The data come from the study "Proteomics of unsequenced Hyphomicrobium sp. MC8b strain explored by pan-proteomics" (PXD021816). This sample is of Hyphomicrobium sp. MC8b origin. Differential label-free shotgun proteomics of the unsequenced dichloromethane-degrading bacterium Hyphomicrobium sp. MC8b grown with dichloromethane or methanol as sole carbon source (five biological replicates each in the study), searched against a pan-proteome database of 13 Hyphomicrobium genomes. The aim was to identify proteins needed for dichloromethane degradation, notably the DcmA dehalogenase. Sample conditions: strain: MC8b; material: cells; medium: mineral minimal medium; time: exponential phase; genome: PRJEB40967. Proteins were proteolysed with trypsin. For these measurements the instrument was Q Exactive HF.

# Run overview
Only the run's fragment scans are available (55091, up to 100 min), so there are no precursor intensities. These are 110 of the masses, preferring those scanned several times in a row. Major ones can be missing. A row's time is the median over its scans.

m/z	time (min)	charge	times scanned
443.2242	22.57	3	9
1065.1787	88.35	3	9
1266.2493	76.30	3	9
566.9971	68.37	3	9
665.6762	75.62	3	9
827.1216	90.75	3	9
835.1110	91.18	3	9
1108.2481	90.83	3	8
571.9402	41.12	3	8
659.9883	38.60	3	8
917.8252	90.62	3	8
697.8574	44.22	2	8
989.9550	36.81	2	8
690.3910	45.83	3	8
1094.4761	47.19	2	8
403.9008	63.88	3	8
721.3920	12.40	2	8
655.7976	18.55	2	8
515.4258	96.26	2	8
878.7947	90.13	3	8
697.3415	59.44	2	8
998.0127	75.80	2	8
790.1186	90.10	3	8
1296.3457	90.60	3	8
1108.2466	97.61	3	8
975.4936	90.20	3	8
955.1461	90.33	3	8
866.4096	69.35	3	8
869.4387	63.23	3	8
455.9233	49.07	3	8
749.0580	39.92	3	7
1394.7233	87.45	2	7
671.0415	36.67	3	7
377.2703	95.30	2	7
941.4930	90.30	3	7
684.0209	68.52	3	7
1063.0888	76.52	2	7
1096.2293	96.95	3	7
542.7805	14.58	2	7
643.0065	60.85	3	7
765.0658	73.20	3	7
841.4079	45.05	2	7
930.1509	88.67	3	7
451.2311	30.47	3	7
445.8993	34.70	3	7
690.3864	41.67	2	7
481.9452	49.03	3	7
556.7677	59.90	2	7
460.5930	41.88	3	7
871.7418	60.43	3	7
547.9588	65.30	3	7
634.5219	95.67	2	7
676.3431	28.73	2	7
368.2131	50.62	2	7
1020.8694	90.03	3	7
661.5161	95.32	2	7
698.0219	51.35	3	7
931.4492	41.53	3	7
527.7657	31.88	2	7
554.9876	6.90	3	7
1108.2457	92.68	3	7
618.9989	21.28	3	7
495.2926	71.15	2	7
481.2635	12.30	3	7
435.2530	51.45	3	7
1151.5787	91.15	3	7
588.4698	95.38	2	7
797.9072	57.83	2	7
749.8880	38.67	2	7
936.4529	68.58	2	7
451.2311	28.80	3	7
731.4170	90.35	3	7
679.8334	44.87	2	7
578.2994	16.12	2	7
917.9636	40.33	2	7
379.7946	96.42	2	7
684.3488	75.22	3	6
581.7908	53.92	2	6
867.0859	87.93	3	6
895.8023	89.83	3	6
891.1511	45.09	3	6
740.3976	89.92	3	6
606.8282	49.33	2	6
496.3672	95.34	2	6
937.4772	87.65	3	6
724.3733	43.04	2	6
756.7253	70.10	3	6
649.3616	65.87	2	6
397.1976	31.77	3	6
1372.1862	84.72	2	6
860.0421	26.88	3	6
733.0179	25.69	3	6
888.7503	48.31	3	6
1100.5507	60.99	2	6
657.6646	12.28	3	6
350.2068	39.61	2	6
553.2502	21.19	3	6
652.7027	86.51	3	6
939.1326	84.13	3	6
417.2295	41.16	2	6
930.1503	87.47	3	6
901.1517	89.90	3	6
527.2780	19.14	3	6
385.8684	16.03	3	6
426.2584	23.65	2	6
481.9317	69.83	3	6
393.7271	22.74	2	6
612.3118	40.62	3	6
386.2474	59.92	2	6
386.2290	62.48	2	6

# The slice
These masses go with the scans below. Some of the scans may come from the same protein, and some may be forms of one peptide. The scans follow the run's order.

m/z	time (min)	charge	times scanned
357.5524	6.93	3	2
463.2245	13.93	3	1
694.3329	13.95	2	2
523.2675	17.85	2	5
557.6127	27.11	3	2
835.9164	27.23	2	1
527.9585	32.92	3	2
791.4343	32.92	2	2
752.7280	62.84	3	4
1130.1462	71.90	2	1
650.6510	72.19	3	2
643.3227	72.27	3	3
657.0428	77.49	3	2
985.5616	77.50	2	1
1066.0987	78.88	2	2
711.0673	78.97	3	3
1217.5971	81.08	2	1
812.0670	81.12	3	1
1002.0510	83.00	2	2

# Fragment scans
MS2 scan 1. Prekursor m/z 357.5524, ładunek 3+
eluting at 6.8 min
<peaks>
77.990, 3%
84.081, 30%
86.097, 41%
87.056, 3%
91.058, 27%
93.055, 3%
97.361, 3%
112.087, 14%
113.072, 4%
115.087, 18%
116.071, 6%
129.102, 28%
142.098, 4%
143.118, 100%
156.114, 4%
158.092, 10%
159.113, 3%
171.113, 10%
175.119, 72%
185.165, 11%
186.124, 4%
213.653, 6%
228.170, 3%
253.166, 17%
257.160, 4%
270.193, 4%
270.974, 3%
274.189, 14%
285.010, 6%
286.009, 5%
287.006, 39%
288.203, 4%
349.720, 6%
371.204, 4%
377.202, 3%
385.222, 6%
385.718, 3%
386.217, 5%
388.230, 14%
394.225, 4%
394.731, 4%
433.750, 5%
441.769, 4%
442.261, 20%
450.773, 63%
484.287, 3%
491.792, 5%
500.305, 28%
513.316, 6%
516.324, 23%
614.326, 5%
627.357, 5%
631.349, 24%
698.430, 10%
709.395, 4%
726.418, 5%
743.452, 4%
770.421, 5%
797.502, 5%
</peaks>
Assigned peaks:
K-NH3 immonium 84.081
L/I immonium 86.097
N immonium 87.056
R-NH3 immonium 112.087
a2+ 143.118
y1-NH3+ 158.092
b2+ 171.113
y1+ 175.119
y2-NH3+ 257.160
int(LR) 270.193
y2+ 274.189
y3-NH3+ 371.204
y6-H2O++ 385.222
y6-NH3++ 385.718
y3+ 388.230
y6++ 394.225
y7-H2O++ 441.769
y7-NH3++ 442.261
y7++ 450.773
int(VLRD) 484.287
y8-NH3++ 491.792
y8++ 500.305
int(LRDK) 513.316
y4+ 516.324
y5-NH3+ 614.326
y5+ 631.349
y6-NH3+ 770.421
Suggested sequence: AVLRDKNVR
Estimated confidence: near certain
Protein: Succinate--CoA ligase [ADP-forming] subunit beta (sucC, A0A1I7NRW1, Hyphomicrobium facile)

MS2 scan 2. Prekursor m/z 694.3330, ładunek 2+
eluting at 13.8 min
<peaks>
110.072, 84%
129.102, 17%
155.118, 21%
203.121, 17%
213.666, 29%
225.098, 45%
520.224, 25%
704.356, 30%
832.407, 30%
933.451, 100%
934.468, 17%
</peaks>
Assigned peaks:
H immonium 110.072
a2+ 203.121
int(SH) 225.098
y4+ 520.224
y6+ 704.356
y7+ 832.407
y8+ 933.451
Suggested sequence: VMSHTQALGQC[+57.0215]R
Estimated confidence: very likely
Protein: prephenate dehydratase (SAMN04488557_0470, A0A1I7MVI7, Hyphomicrobium facile)

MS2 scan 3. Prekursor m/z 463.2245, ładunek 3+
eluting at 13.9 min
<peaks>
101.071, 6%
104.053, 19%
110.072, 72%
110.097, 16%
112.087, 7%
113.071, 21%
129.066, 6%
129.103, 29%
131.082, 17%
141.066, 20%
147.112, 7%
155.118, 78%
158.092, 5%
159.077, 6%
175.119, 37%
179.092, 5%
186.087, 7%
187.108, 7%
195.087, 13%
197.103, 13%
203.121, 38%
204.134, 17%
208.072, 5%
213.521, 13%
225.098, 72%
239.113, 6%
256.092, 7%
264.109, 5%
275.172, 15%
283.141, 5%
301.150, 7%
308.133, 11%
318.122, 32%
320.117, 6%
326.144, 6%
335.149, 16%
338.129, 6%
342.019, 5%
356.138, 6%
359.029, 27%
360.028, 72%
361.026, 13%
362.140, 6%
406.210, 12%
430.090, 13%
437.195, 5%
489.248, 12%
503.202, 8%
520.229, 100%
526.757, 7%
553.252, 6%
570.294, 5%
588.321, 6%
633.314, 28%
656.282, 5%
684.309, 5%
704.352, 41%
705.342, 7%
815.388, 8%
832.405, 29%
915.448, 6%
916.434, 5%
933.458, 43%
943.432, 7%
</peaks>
Same neutral mass as scan 2, at another charge and at about the same time. Shared peaks include scan 2's y4+, y6+, y7+ and y8+.
Assigned peaks:
Q immonium 101.071
M immonium 104.053
H immonium 110.072
R-NH3 immonium 112.087
y1-NH3+ 158.092
y1+ 175.119
int(GQ) 186.087
int(SH-CO) 197.103
a2+ 203.121
int(SH) 225.098
int(HT) 239.113
int(TQA-H2O) 283.141
int(TQA) 301.150
int(SHT-H2O) 308.133
y2-NH3+ 318.122
int(SHT) 326.144
y2+ 335.149
int(MSH-H2O) 338.129
int(MSH) 356.138
b4-H2O+ 437.195
y4-NH3+ 503.202
y4+ 520.229
y9-H2O++ 526.757
y5+ 633.314
b6+ 684.309
y6+ 704.352
y7-NH3+ 815.388
y7+ 832.405
y8-H2O+ 915.448
y8-NH3+ 916.434
y8+ 933.458
Suggested sequence: VMSHTQALGQC[+57.0215]R
Estimated confidence: near certain
Protein: prephenate dehydratase (SAMN04488557_0470, A0A1I7MVI7, Hyphomicrobium facile)

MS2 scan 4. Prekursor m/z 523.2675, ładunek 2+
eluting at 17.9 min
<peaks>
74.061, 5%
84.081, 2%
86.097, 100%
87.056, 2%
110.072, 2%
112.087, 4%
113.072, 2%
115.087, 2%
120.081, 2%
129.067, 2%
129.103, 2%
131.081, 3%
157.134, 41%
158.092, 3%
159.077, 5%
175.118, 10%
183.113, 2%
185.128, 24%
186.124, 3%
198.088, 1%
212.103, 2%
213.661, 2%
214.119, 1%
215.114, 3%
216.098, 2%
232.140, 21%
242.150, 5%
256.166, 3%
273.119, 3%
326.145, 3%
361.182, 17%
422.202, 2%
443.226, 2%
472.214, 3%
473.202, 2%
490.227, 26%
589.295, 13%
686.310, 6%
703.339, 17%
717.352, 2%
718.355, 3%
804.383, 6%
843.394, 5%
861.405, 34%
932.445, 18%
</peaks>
Assigned peaks:
T immonium 74.061
L/I immonium 86.097
N immonium 87.056
R-NH3 immonium 112.087
int(AG) 129.067
int(GT-CO) 131.081
a2+ 157.134
y1-NH3+ 158.092
int(GT) 159.077
y1+ 175.118
b2+ 185.128
int(NV-CO) 186.124
int(TN-H2O) 198.088
int(NV) 214.119
y2-NH3+ 215.114
int(TN) 216.098
y2+ 232.140
b3+ 242.150
int(GTN) 273.119
y3+ 361.182
y8-H2O++ 422.202
y4-H2O+ 472.214
y4-NH3+ 473.202
y4+ 490.227
y5+ 589.295
y6-NH3+ 686.310
y6+ 703.339
y7+ 804.383
y8-H2O+ 843.394
y8+ 861.405
y9+ 932.445
Suggested sequence: LAGTNVEEGR
Estimated confidence: near certain
Protein: Succinate--CoA ligase [ADP-forming] subunit beta (sucC, A0A1I7NRW1, Hyphomicrobium facile)

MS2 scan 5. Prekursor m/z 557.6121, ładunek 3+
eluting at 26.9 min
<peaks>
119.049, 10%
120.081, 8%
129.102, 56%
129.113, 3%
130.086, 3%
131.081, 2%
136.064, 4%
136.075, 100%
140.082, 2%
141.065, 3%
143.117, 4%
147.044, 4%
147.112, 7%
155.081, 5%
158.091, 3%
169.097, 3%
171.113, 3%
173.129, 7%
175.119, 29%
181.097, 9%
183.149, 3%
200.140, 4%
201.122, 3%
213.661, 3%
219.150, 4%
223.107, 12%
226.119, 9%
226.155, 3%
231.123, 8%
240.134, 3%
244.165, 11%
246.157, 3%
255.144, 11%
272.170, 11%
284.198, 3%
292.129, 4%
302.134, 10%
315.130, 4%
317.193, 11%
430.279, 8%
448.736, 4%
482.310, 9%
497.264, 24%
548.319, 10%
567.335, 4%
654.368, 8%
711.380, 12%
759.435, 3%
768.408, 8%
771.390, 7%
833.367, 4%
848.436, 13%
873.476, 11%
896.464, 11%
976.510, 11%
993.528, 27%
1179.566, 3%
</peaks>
Assigned peaks:
R immonium 129.113
Y immonium 136.075
int(PG) 155.081
y1-NH3+ 158.091
a2+ 173.129
y1+ 175.119
b2+ 201.122
int(PGA) 226.119
y2+ 246.157
int(YQ) 292.129
int(QGE) 315.130
y3+ 317.193
y4+ 430.279
y9++ 448.736
y10++ 497.264
y5+ 567.335
y6+ 654.368
y7+ 768.408
y9+ 896.464
y10-NH3+ 976.510
y10+ 993.528
y12+ 1179.566
Suggested sequence: ISYQGEPGANSHLAAR
Estimated confidence: near certain
Protein: prephenate dehydratase (SAMN04488557_0470, A0A1I7MVI7, Hyphomicrobium facile)

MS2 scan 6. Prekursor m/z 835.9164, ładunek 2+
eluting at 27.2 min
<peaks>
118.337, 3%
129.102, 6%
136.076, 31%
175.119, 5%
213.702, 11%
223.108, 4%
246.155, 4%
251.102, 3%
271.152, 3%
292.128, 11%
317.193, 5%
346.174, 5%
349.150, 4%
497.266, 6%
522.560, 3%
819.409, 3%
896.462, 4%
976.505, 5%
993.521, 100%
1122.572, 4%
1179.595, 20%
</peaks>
The same neutral mass as scan 5, in a different charge state and at about the same time. Shared peaks include scan 5's y1+, y2+, y3+, y9+, y10+ and y10++.
Assigned peaks:
Y immonium 136.076
y1+ 175.119
int(SY-CO) 223.108
y2+ 246.155
int(SY) 251.102
int(YQ) 292.128
y3+ 317.193
b3-H2O+ 346.174
int(YQG) 349.150
y10++ 497.266
y9+ 896.462
y10-NH3+ 976.505
y10+ 993.521
y11+ 1122.572
y12+ 1179.595
Suggested sequence: ISYQGEPGANSHLAAR
Estimated confidence: very likely
Protein: prephenate dehydratase (SAMN04488557_0470, A0A1I7MVI7, Hyphomicrobium facile)

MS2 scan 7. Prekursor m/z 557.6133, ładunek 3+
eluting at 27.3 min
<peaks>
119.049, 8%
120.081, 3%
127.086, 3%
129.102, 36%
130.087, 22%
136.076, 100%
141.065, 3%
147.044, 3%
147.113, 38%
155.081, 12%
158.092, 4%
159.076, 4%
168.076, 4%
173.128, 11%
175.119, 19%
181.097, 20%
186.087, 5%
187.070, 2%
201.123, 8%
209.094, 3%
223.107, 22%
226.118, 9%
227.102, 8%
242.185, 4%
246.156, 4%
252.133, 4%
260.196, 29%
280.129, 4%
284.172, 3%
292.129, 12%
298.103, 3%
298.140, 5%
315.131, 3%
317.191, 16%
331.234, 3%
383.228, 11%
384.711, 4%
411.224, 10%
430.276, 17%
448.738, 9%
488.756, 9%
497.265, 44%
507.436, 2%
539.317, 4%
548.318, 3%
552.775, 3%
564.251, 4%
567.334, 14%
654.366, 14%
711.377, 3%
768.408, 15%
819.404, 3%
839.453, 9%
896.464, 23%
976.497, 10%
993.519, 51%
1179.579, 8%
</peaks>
Same neutral mass as scan 6, in a different charge state and at about the same time. Recurring here: scan 6's y1+, y2+, y3+, y9+, y10+, y10++ and y12+.
Assigned peaks:
int(PG-CO) 127.086
Y immonium 136.076
int(PG) 155.081
y1-NH3+ 158.092
int(GE-CO) 159.076
a2+ 173.128
y1+ 175.119
int(QG) 186.087
int(GE) 187.070
b2+ 201.123
int(EP-H2O) 209.094
int(PGA) 226.118
int(EP) 227.102
y2+ 246.156
y5++ 284.172
int(YQ) 292.129
int(QGE) 315.131
y3+ 317.191
y7++ 384.711
y8-H2O++ 411.224
y4+ 430.276
y9++ 448.738
y10-NH3++ 488.756
y10++ 497.265
y11-H2O++ 552.775
int(PGANSH) 564.251
y5+ 567.334
y6+ 654.366
y7+ 768.408
y8+ 839.453
y9+ 896.464
y10-NH3+ 976.497
y10+ 993.519
y12+ 1179.579
Suggested sequence: ISYQGEPGANSHLAAR
Estimated confidence: near certain
Protein: prephenate dehydratase (SAMN04488557_0470, A0A1I7MVI7, Hyphomicrobium facile)

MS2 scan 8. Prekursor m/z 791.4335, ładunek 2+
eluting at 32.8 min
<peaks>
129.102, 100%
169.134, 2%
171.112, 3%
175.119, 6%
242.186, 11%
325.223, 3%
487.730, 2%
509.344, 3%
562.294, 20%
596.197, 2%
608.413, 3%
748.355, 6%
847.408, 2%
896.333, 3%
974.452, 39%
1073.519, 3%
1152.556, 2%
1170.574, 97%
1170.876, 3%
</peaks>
Assigned peaks:
b2+ 171.112
y1+ 175.119
int(LK) 242.186
int(KPV) 325.223
y10++ 487.730
b5+ 509.344
y6+ 562.294
b6+ 608.413
y8+ 748.355
y10+ 974.452
y11+ 1073.519
y12-H2O+ 1152.556
y12+ 1170.574
Suggested sequence: LGLKPVPEADTAGSAR
Estimated confidence: very likely
Protein: prephenate dehydratase (SAMN04488557_0470, A0A1I7MVI7, Hyphomicrobium facile)

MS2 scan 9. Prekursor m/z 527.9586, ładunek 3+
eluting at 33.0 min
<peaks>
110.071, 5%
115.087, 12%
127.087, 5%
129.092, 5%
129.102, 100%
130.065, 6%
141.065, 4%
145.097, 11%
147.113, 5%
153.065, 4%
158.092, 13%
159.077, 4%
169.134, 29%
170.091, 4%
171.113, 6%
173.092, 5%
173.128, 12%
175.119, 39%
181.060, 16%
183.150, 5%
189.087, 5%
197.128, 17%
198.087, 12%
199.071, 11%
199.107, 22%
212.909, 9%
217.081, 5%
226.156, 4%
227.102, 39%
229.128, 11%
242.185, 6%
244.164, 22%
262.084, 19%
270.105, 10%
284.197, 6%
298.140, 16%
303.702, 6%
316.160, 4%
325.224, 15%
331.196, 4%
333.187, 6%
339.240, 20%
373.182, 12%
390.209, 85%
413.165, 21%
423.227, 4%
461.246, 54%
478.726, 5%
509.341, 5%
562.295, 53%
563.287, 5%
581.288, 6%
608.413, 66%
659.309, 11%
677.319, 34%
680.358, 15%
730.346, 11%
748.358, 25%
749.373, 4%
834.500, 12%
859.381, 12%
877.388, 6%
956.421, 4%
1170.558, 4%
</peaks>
The same neutral mass as scan 8, in a different charge state and at about the same time. Recurring here: scan 8's b2+, b5+, b6+, y1+, y6+ and y8+.
Assigned peaks:
int(SA-H2O) 141.065
int(TA-CO) 145.097
y1-NH3+ 158.092
int(SA) 159.077
int(PV-CO) 169.134
b2+ 171.113
int(TA) 173.092
y1+ 175.119
int(DT-CO) 189.087
int(PV) 197.128
int(DT-H2O) 199.071
int(PE-CO) 199.107
int(DT) 217.081
int(KP) 226.156
int(PE) 227.102
y2-NH3+ 229.128
int(LK) 242.185
b3+ 284.197
int(PEA) 298.140
y3-NH3+ 316.160
int(KPV) 325.224
y3+ 333.187
int(LKP) 339.240
y4-NH3+ 373.182
y4+ 390.209
int(PEAD) 413.165
y5+ 461.246
y10-H2O++ 478.726
b5+ 509.341
y6+ 562.295
b6+ 608.413
y7-H2O+ 659.309
y7+ 677.319
y8-H2O+ 730.346
y8+ 748.358
b8+ 834.500
y9-H2O+ 859.381
Suggested sequence: LGLKPVPEADTAGSAR
Estimated confidence: near certain
Protein: prephenate dehydratase (SAMN04488557_0470, A0A1I7MVI7, Hyphomicrobium facile)

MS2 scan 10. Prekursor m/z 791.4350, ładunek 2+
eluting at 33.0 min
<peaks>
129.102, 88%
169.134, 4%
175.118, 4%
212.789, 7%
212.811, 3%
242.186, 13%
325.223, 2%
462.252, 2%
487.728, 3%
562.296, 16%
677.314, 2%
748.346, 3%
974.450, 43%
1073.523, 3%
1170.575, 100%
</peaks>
The same neutral mass as scan 9, at another charge and at about the same time. Recurring here: scan 9's y1+, y6+, y7+ and y8+.
Assigned peaks:
y1+ 175.118
int(LK) 242.186
int(KPV) 325.223
y10++ 487.728
y6+ 562.296
y7+ 677.314
y8+ 748.346
y10+ 974.450
y11+ 1073.523
y12+ 1170.575
Suggested sequence: LGLKPVPEADTAGSAR
Estimated confidence: very likely
Protein: prephenate dehydratase (SAMN04488557_0470, A0A1I7MVI7, Hyphomicrobium facile)

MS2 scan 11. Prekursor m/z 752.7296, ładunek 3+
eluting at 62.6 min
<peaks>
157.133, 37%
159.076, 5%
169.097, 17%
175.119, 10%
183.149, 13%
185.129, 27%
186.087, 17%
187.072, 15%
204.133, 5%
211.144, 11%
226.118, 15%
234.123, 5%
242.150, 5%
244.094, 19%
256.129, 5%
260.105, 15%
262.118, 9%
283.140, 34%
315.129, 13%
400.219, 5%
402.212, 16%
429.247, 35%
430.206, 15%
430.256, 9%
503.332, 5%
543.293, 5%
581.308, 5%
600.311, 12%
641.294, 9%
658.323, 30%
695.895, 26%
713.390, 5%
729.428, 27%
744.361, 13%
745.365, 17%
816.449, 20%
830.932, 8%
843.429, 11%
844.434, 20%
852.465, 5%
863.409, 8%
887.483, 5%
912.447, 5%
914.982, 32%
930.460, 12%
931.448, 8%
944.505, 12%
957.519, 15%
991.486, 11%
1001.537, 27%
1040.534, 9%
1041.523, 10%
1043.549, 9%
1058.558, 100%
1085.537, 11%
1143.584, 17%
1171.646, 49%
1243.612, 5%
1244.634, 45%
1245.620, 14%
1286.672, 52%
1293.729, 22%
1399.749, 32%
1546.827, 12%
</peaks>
Assigned peaks:
a2+ 157.133
int(AS) 159.076
int(PA) 169.097
b2+ 185.129
int(AN) 186.087
int(GE) 187.072
int(NF-CO) 234.123
b3+ 242.150
int(GGE) 244.094
int(ASP) 256.129
int(NF) 262.118
int(PAN) 283.140
int(AGGE) 315.129
y7-NH3++ 400.219
int(PANF) 430.206
y4+ 503.332
int(PANFL) 543.293
int(PANFLD) 658.323
y6+ 729.428
y7+ 816.449
y16++ 830.932
y8+ 887.483
y18++ 914.982
y9+ 944.505
y10+ 1001.537
y11-H2O+ 1040.534
y11-NH3+ 1041.523
y11+ 1058.558
b11+ 1085.537
y12+ 1171.646
y13+ 1286.672
y14+ 1399.749
y15+ 1546.827
Suggested sequence: LAGGEPANFLDIGGGASPERVTK
Estimated confidence: near certain
Protein: Succinate--CoA ligase [ADP-forming] subunit beta (sucC, A0A1I7NRW1, Hyphomicrobium facile)

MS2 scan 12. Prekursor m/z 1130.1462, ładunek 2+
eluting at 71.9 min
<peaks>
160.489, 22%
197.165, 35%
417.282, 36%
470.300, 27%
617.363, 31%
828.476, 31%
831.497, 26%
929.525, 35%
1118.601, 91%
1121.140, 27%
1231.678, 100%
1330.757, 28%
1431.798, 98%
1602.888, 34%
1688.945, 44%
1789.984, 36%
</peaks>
Assigned peaks: nothing assigned
Suggested sequence: none found

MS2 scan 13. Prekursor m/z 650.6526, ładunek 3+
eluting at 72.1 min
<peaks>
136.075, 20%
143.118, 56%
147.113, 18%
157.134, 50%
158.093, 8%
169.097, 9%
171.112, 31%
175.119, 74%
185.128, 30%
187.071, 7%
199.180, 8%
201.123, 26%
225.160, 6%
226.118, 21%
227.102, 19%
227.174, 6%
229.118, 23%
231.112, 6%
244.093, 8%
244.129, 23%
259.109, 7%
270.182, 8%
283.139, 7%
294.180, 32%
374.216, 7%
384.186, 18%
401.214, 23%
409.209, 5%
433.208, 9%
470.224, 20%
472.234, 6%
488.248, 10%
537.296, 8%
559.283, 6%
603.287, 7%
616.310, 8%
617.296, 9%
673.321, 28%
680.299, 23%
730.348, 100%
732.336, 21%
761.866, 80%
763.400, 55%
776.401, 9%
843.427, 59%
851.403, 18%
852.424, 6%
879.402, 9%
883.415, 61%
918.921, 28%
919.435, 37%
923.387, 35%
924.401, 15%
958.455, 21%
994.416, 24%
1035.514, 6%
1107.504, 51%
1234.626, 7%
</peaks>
Assigned peaks:
int(IG-CO) 143.118
a2+ 157.134
y1-NH3+ 158.093
int(PA) 169.097
int(IG) 171.112
y1+ 175.119
b2+ 185.128
int(LD-CO) 201.123
int(PE) 227.102
int(LD) 229.118
int(PAN) 283.139
y3-NH3+ 384.186
y3+ 401.214
y4+ 488.248
y5+ 559.283
y6+ 616.310
y7+ 673.321
y8+ 730.348
b8+ 732.336
y9+ 843.427
a9+ 851.403
b9+ 879.402
y18++ 883.415
y19++ 918.921
y10+ 958.455
b11+ 1107.504
Suggested sequence: LAGGEPANFLDIGGGASPER plus a sodium ion in place of a proton (+21.982 Da), site not determined
Estimated confidence: very likely
Protein: Succinate--CoA ligase [ADP-forming] subunit beta (sucC, A0A1I7NRW1, Hyphomicrobium facile)

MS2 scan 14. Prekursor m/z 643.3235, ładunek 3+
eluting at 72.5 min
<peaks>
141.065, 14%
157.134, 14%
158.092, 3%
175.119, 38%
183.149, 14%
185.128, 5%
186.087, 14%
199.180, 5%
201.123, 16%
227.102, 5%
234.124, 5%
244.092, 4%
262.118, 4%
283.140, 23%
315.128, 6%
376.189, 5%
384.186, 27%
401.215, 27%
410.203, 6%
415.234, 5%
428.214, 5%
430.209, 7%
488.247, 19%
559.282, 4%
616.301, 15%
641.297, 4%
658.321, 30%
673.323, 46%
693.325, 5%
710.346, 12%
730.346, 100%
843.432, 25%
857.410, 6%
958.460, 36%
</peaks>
Against scan 13, the neutral mass is about 21.99 Da lighter. The peaks in common include scan 13's y3+, y4+, y5+, y6+, y7+, y8+, y9+ and y10+. Shifted by that mass: scan 13's b8+ to 710.346, b9+ to 857.410.
Assigned peaks:
a2+ 157.134
y1-NH3+ 158.092
y1+ 175.119
b2+ 185.128
int(AN) 186.087
int(EP) 227.102
int(NF-CO) 234.124
int(GGE) 244.092
int(NF) 262.118
int(PAN) 283.140
int(AGGE) 315.128
int(FLD) 376.189
y3-NH3+ 384.186
y3+ 401.215
b5-H2O+ 410.203
b5+ 428.214
int(PANF) 430.209
y4+ 488.247
y5+ 559.282
y6+ 616.301
y13-NH3++ 658.321
y7+ 673.323
b8-NH3+ 693.325
b8+ 710.346
y8+ 730.346
y9+ 843.432
b9+ 857.410
y10+ 958.460
Suggested sequence: LAGGEPANFLDIGGGASPER
Estimated confidence: near certain
Protein: Succinate--CoA ligase [ADP-forming] subunit beta (sucC, A0A1I7NRW1, Hyphomicrobium facile)

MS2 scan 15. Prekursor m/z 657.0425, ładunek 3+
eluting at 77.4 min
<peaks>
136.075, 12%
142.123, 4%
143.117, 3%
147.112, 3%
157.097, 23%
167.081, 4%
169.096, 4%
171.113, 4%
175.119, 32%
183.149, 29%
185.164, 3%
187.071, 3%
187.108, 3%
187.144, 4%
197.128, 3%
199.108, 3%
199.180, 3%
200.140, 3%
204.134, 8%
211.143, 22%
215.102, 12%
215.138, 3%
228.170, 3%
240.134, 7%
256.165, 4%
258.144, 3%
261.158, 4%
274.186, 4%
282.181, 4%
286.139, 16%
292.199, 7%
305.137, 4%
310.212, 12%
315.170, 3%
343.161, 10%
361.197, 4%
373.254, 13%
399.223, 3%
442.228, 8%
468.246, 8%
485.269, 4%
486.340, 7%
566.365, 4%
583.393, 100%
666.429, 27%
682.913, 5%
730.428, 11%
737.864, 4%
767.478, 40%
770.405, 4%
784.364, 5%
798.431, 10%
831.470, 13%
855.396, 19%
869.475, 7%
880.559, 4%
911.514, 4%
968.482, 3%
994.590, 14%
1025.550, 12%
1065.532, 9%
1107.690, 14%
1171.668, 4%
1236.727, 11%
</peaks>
Assigned peaks:
b2+ 157.097
y1+ 175.119
a3+ 228.170
b3+ 256.165
y2+ 274.186
int(VDA) 286.139
y5++ 292.199
int(PIV) 310.212
y3+ 373.254
b5+ 442.228
y4+ 486.340
y5-NH3+ 566.365
y5+ 583.393
b8+ 798.431
b9+ 911.514
Suggested sequence: GVVDAVKELEITMPIVVR with an M+1 precursor
Estimated confidence: near certain
Protein: Succinate--CoA ligase [ADP-forming] subunit beta (sucC, A0A1I7NRW1, Hyphomicrobium facile)

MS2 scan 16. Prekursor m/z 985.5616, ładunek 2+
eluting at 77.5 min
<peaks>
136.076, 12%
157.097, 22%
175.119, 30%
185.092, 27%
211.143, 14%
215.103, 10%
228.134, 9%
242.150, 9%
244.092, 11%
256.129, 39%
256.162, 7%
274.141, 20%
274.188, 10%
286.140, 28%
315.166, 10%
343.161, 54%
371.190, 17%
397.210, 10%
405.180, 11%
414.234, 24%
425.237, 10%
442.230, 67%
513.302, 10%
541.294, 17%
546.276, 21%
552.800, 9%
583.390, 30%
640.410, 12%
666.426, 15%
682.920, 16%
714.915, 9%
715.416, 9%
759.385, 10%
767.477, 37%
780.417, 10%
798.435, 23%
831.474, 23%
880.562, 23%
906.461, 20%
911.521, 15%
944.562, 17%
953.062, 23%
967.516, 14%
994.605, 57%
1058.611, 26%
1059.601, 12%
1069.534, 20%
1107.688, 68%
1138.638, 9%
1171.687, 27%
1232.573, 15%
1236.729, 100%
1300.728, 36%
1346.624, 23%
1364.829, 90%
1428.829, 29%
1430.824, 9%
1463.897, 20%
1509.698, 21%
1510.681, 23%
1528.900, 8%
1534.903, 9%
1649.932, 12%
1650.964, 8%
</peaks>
Assigned peaks:
b2+ 157.097
y1+ 175.119
b3+ 256.162
y2+ 274.188
b4+ 371.190
a5+ 414.234
b5+ 442.230
a6+ 513.302
b6+ 541.294
y5+ 583.390
b8-H2O+ 780.417
b8+ 798.435
b9+ 911.521
Suggested sequence: GVVDAVKELEITMPIVVR with an M+2 precursor
Estimated confidence: very likely
Protein: Succinate--CoA ligase [ADP-forming] subunit beta (sucC, A0A1I7NRW1, Hyphomicrobium facile)

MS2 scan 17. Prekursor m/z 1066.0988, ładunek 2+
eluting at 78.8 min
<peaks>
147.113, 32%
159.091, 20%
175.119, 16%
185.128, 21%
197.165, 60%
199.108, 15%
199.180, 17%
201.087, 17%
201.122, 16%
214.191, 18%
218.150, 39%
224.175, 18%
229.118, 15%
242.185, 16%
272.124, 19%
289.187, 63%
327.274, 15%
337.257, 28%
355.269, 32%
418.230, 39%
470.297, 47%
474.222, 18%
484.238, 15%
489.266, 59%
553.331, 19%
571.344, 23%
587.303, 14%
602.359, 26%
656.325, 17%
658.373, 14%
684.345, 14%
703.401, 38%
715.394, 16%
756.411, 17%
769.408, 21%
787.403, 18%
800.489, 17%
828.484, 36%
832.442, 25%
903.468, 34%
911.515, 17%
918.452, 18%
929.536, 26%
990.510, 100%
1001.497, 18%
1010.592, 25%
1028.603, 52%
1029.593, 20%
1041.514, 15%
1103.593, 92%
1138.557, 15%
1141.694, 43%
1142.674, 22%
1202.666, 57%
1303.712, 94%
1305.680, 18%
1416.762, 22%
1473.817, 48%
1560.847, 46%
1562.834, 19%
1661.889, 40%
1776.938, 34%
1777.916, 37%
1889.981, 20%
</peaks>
Assigned peaks: nothing assigned
Suggested sequence: unidentified

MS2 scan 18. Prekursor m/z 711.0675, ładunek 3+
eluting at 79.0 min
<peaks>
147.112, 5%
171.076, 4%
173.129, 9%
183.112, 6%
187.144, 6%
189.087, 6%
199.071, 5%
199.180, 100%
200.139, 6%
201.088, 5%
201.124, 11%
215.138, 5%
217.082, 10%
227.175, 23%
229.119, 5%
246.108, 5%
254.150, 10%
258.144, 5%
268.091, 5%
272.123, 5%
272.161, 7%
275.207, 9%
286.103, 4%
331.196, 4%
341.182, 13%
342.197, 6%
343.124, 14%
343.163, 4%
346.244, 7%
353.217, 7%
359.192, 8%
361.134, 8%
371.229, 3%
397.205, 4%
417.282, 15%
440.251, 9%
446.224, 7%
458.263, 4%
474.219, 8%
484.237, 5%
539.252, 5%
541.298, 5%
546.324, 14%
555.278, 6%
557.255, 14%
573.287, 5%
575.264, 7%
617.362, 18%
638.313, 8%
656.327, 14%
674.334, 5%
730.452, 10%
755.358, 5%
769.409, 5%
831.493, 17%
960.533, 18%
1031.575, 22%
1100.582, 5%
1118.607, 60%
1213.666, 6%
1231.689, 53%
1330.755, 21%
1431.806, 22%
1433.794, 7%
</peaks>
Assigned peaks: nothing assigned
Suggested sequence: not identified

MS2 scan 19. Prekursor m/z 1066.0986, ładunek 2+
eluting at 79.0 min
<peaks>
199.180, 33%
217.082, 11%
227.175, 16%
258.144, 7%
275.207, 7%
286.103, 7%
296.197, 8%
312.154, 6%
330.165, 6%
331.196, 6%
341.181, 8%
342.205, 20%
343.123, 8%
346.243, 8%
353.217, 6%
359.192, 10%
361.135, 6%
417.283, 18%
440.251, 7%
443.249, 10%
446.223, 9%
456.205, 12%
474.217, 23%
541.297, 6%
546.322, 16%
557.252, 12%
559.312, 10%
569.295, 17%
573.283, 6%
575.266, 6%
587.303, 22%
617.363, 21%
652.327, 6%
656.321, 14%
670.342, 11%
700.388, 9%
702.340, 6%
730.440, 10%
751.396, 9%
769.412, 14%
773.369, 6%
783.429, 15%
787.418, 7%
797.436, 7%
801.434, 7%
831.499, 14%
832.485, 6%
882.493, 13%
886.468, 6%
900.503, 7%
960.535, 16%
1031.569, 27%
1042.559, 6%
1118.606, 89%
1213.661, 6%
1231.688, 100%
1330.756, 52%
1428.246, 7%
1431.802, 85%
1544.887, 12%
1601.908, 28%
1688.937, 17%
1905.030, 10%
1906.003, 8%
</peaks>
Assigned peaks: nothing assigned
Suggested sequence: none found

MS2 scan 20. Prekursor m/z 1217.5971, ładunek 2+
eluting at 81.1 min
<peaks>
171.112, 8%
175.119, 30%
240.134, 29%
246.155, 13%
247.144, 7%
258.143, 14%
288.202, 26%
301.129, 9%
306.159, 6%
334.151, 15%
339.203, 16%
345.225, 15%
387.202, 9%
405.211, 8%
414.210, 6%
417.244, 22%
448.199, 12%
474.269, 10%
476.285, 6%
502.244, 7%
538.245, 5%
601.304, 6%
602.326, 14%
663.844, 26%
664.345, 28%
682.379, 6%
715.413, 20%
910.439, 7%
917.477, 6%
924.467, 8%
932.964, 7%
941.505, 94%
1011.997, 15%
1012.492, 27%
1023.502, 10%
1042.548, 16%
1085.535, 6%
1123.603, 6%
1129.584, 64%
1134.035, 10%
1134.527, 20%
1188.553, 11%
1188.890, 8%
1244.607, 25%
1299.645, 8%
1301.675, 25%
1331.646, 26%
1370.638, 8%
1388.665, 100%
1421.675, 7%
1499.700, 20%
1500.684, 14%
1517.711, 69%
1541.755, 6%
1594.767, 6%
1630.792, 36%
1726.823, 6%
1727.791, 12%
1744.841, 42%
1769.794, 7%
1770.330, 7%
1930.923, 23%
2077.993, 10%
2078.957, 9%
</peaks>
Assigned peaks:
b2+ 171.112
y1+ 175.119
b3-H2O+ 240.134
y2+ 246.155
int(VF) 247.144
b3+ 258.143
int(WN) 301.129
b4-H2O+ 339.203
y3+ 345.225
int(ASVF) 405.211
int(WNL) 414.210
int(FWN) 448.199
y4+ 474.269
y5+ 602.326
y6+ 715.413
b8+ 917.477
y8-NH3+ 924.467
y8+ 941.505
y9+ 1042.548
b10-H2O+ 1085.535
y10+ 1129.584
y11+ 1244.607
y12+ 1331.646
y13-H2O+ 1370.638
y13+ 1388.665
y14-H2O+ 1499.700
y14-NH3+ 1500.684
y14+ 1517.711
y15+ 1630.792
y16-H2O+ 1726.823
y16-NH3+ 1727.791
y16+ 1744.841
y17+ 1930.923
y18+ 2077.993
Suggested sequence: VASVFWNLEGSDSTPELQEVAR
Estimated confidence: near certain
Protein: Peptidyl-dipeptidase Dcp (HYPDE_39613, N0BGP4, Hyphomicrobium denitrificans)

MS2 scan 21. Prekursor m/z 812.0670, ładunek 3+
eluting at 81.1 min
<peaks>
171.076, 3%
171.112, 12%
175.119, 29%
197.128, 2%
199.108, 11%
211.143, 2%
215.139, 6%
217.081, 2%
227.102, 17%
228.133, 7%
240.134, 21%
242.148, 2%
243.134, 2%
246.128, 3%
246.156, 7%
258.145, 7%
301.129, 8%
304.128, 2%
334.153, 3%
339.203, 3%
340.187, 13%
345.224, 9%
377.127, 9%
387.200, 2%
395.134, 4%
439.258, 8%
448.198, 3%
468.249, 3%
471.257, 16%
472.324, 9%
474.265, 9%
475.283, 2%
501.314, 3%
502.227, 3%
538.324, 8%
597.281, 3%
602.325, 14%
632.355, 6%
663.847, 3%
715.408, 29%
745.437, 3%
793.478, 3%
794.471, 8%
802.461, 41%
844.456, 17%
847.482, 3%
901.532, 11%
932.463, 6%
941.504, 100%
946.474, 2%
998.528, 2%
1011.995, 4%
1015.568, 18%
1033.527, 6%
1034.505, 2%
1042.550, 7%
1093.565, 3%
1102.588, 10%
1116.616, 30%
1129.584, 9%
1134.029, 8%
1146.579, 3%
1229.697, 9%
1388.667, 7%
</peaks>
The same neutral mass as scan 20, in a different charge state and at about the same time. The peaks in common include scan 20's y3+, y4+, y5+, y6+, y8+, y9+, y10+ and y13+.
Assigned peaks:
b2+ 171.112
y1+ 175.119
int(TP) 199.108
int(LE-CO) 215.139
int(PE) 227.102
int(NL) 228.133
b3-H2O+ 240.134
int(LQ) 242.148
int(LE) 243.134
y2+ 246.156
b3+ 258.145
int(WN) 301.129
int(FW) 334.153
b4-H2O+ 339.203
int(PEL) 340.187
y3+ 345.224
int(FWN) 448.198
y8++ 471.257
y4+ 474.265
y5+ 602.325
y6+ 715.408
y7+ 844.456
y8+ 941.504
y9+ 1042.550
y10+ 1129.584
y13+ 1388.667
Suggested sequence: VASVFWNLEGSDSTPELQEVAR
Estimated confidence: near certain
Protein: Peptidyl-dipeptidase Dcp (HYPDE_39613, N0BGP4, Hyphomicrobium denitrificans)

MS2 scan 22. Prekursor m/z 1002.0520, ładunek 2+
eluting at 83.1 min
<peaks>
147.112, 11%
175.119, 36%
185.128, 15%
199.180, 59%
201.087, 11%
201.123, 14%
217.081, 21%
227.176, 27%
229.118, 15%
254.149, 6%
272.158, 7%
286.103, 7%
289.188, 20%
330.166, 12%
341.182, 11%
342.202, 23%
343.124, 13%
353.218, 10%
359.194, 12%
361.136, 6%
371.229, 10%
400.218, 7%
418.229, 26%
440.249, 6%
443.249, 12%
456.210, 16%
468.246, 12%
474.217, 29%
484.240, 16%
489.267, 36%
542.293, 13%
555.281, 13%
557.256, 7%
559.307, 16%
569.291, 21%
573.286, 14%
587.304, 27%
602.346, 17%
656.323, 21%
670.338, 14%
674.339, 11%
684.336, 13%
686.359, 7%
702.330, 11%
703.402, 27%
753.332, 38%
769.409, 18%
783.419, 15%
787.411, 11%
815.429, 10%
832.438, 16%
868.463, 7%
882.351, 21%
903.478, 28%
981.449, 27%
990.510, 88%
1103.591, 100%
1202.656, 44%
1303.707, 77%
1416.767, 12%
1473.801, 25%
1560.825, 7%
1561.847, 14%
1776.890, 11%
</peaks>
Assigned peaks: nothing assigned
Suggested sequence: not identified

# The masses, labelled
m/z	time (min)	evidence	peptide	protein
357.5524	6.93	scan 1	AVLRDKNVR	sucC
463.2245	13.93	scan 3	VMSHTQALGQC[+57.0215]R	prephenate dehydratase (A0A1I7MVI7)
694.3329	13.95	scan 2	VMSHTQALGQC[+57.0215]R	prephenate dehydratase (A0A1I7MVI7)
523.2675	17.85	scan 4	LAGTNVEEGR	sucC
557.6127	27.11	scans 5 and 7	ISYQGEPGANSHLAAR	prephenate dehydratase (A0A1I7MVI7)
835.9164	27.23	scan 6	ISYQGEPGANSHLAAR	prephenate dehydratase (A0A1I7MVI7)
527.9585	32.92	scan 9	LGLKPVPEADTAGSAR	prephenate dehydratase (A0A1I7MVI7)
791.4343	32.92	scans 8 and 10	LGLKPVPEADTAGSAR	prephenate dehydratase (A0A1I7MVI7)
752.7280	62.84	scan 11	LAGGEPANFLDIGGGASPERVTK	sucC
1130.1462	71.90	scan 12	unassigned	-
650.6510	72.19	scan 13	LAGGEPANFLDIGGGASPER with a sodium ion in place of a proton (+21.982 Da) (unlocalised)	sucC
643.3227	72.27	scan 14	LAGGEPANFLDIGGGASPER	sucC
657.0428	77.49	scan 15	GVVDAVKELEITMPIVVR with an M+1 precursor	sucC
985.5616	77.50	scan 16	GVVDAVKELEITMPIVVR with an M+2 precursor	sucC
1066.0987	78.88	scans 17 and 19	unassigned	-
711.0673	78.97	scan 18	unassigned	-
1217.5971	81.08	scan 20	VASVFWNLEGSDSTPELQEVAR	Peptidyl-dipeptidase Dcp (N0BGP4)
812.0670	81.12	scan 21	VASVFWNLEGSDSTPELQEVAR	Peptidyl-dipeptidase Dcp (N0BGP4)
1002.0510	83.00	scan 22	unassigned	-

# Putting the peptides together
- Scans 1, 4, 11, 13, 14, 15 and 16: 5 peptides of Succinate--CoA ligase [ADP-forming] subunit beta (sucC, A0A1I7NRW1, Hyphomicrobium facile). These scans cover residues 277-299, 303-311 and 330-357 of its 388 residues.
- Scans 2, 3, 5, 6, 7, 8, 9 and 10: 3 peptides of prephenate dehydratase (SAMN04488557_0470, A0A1I7MVI7, Hyphomicrobium facile). These scans cover residues 14-29, 110-121 and 127-142 of its 303 residues.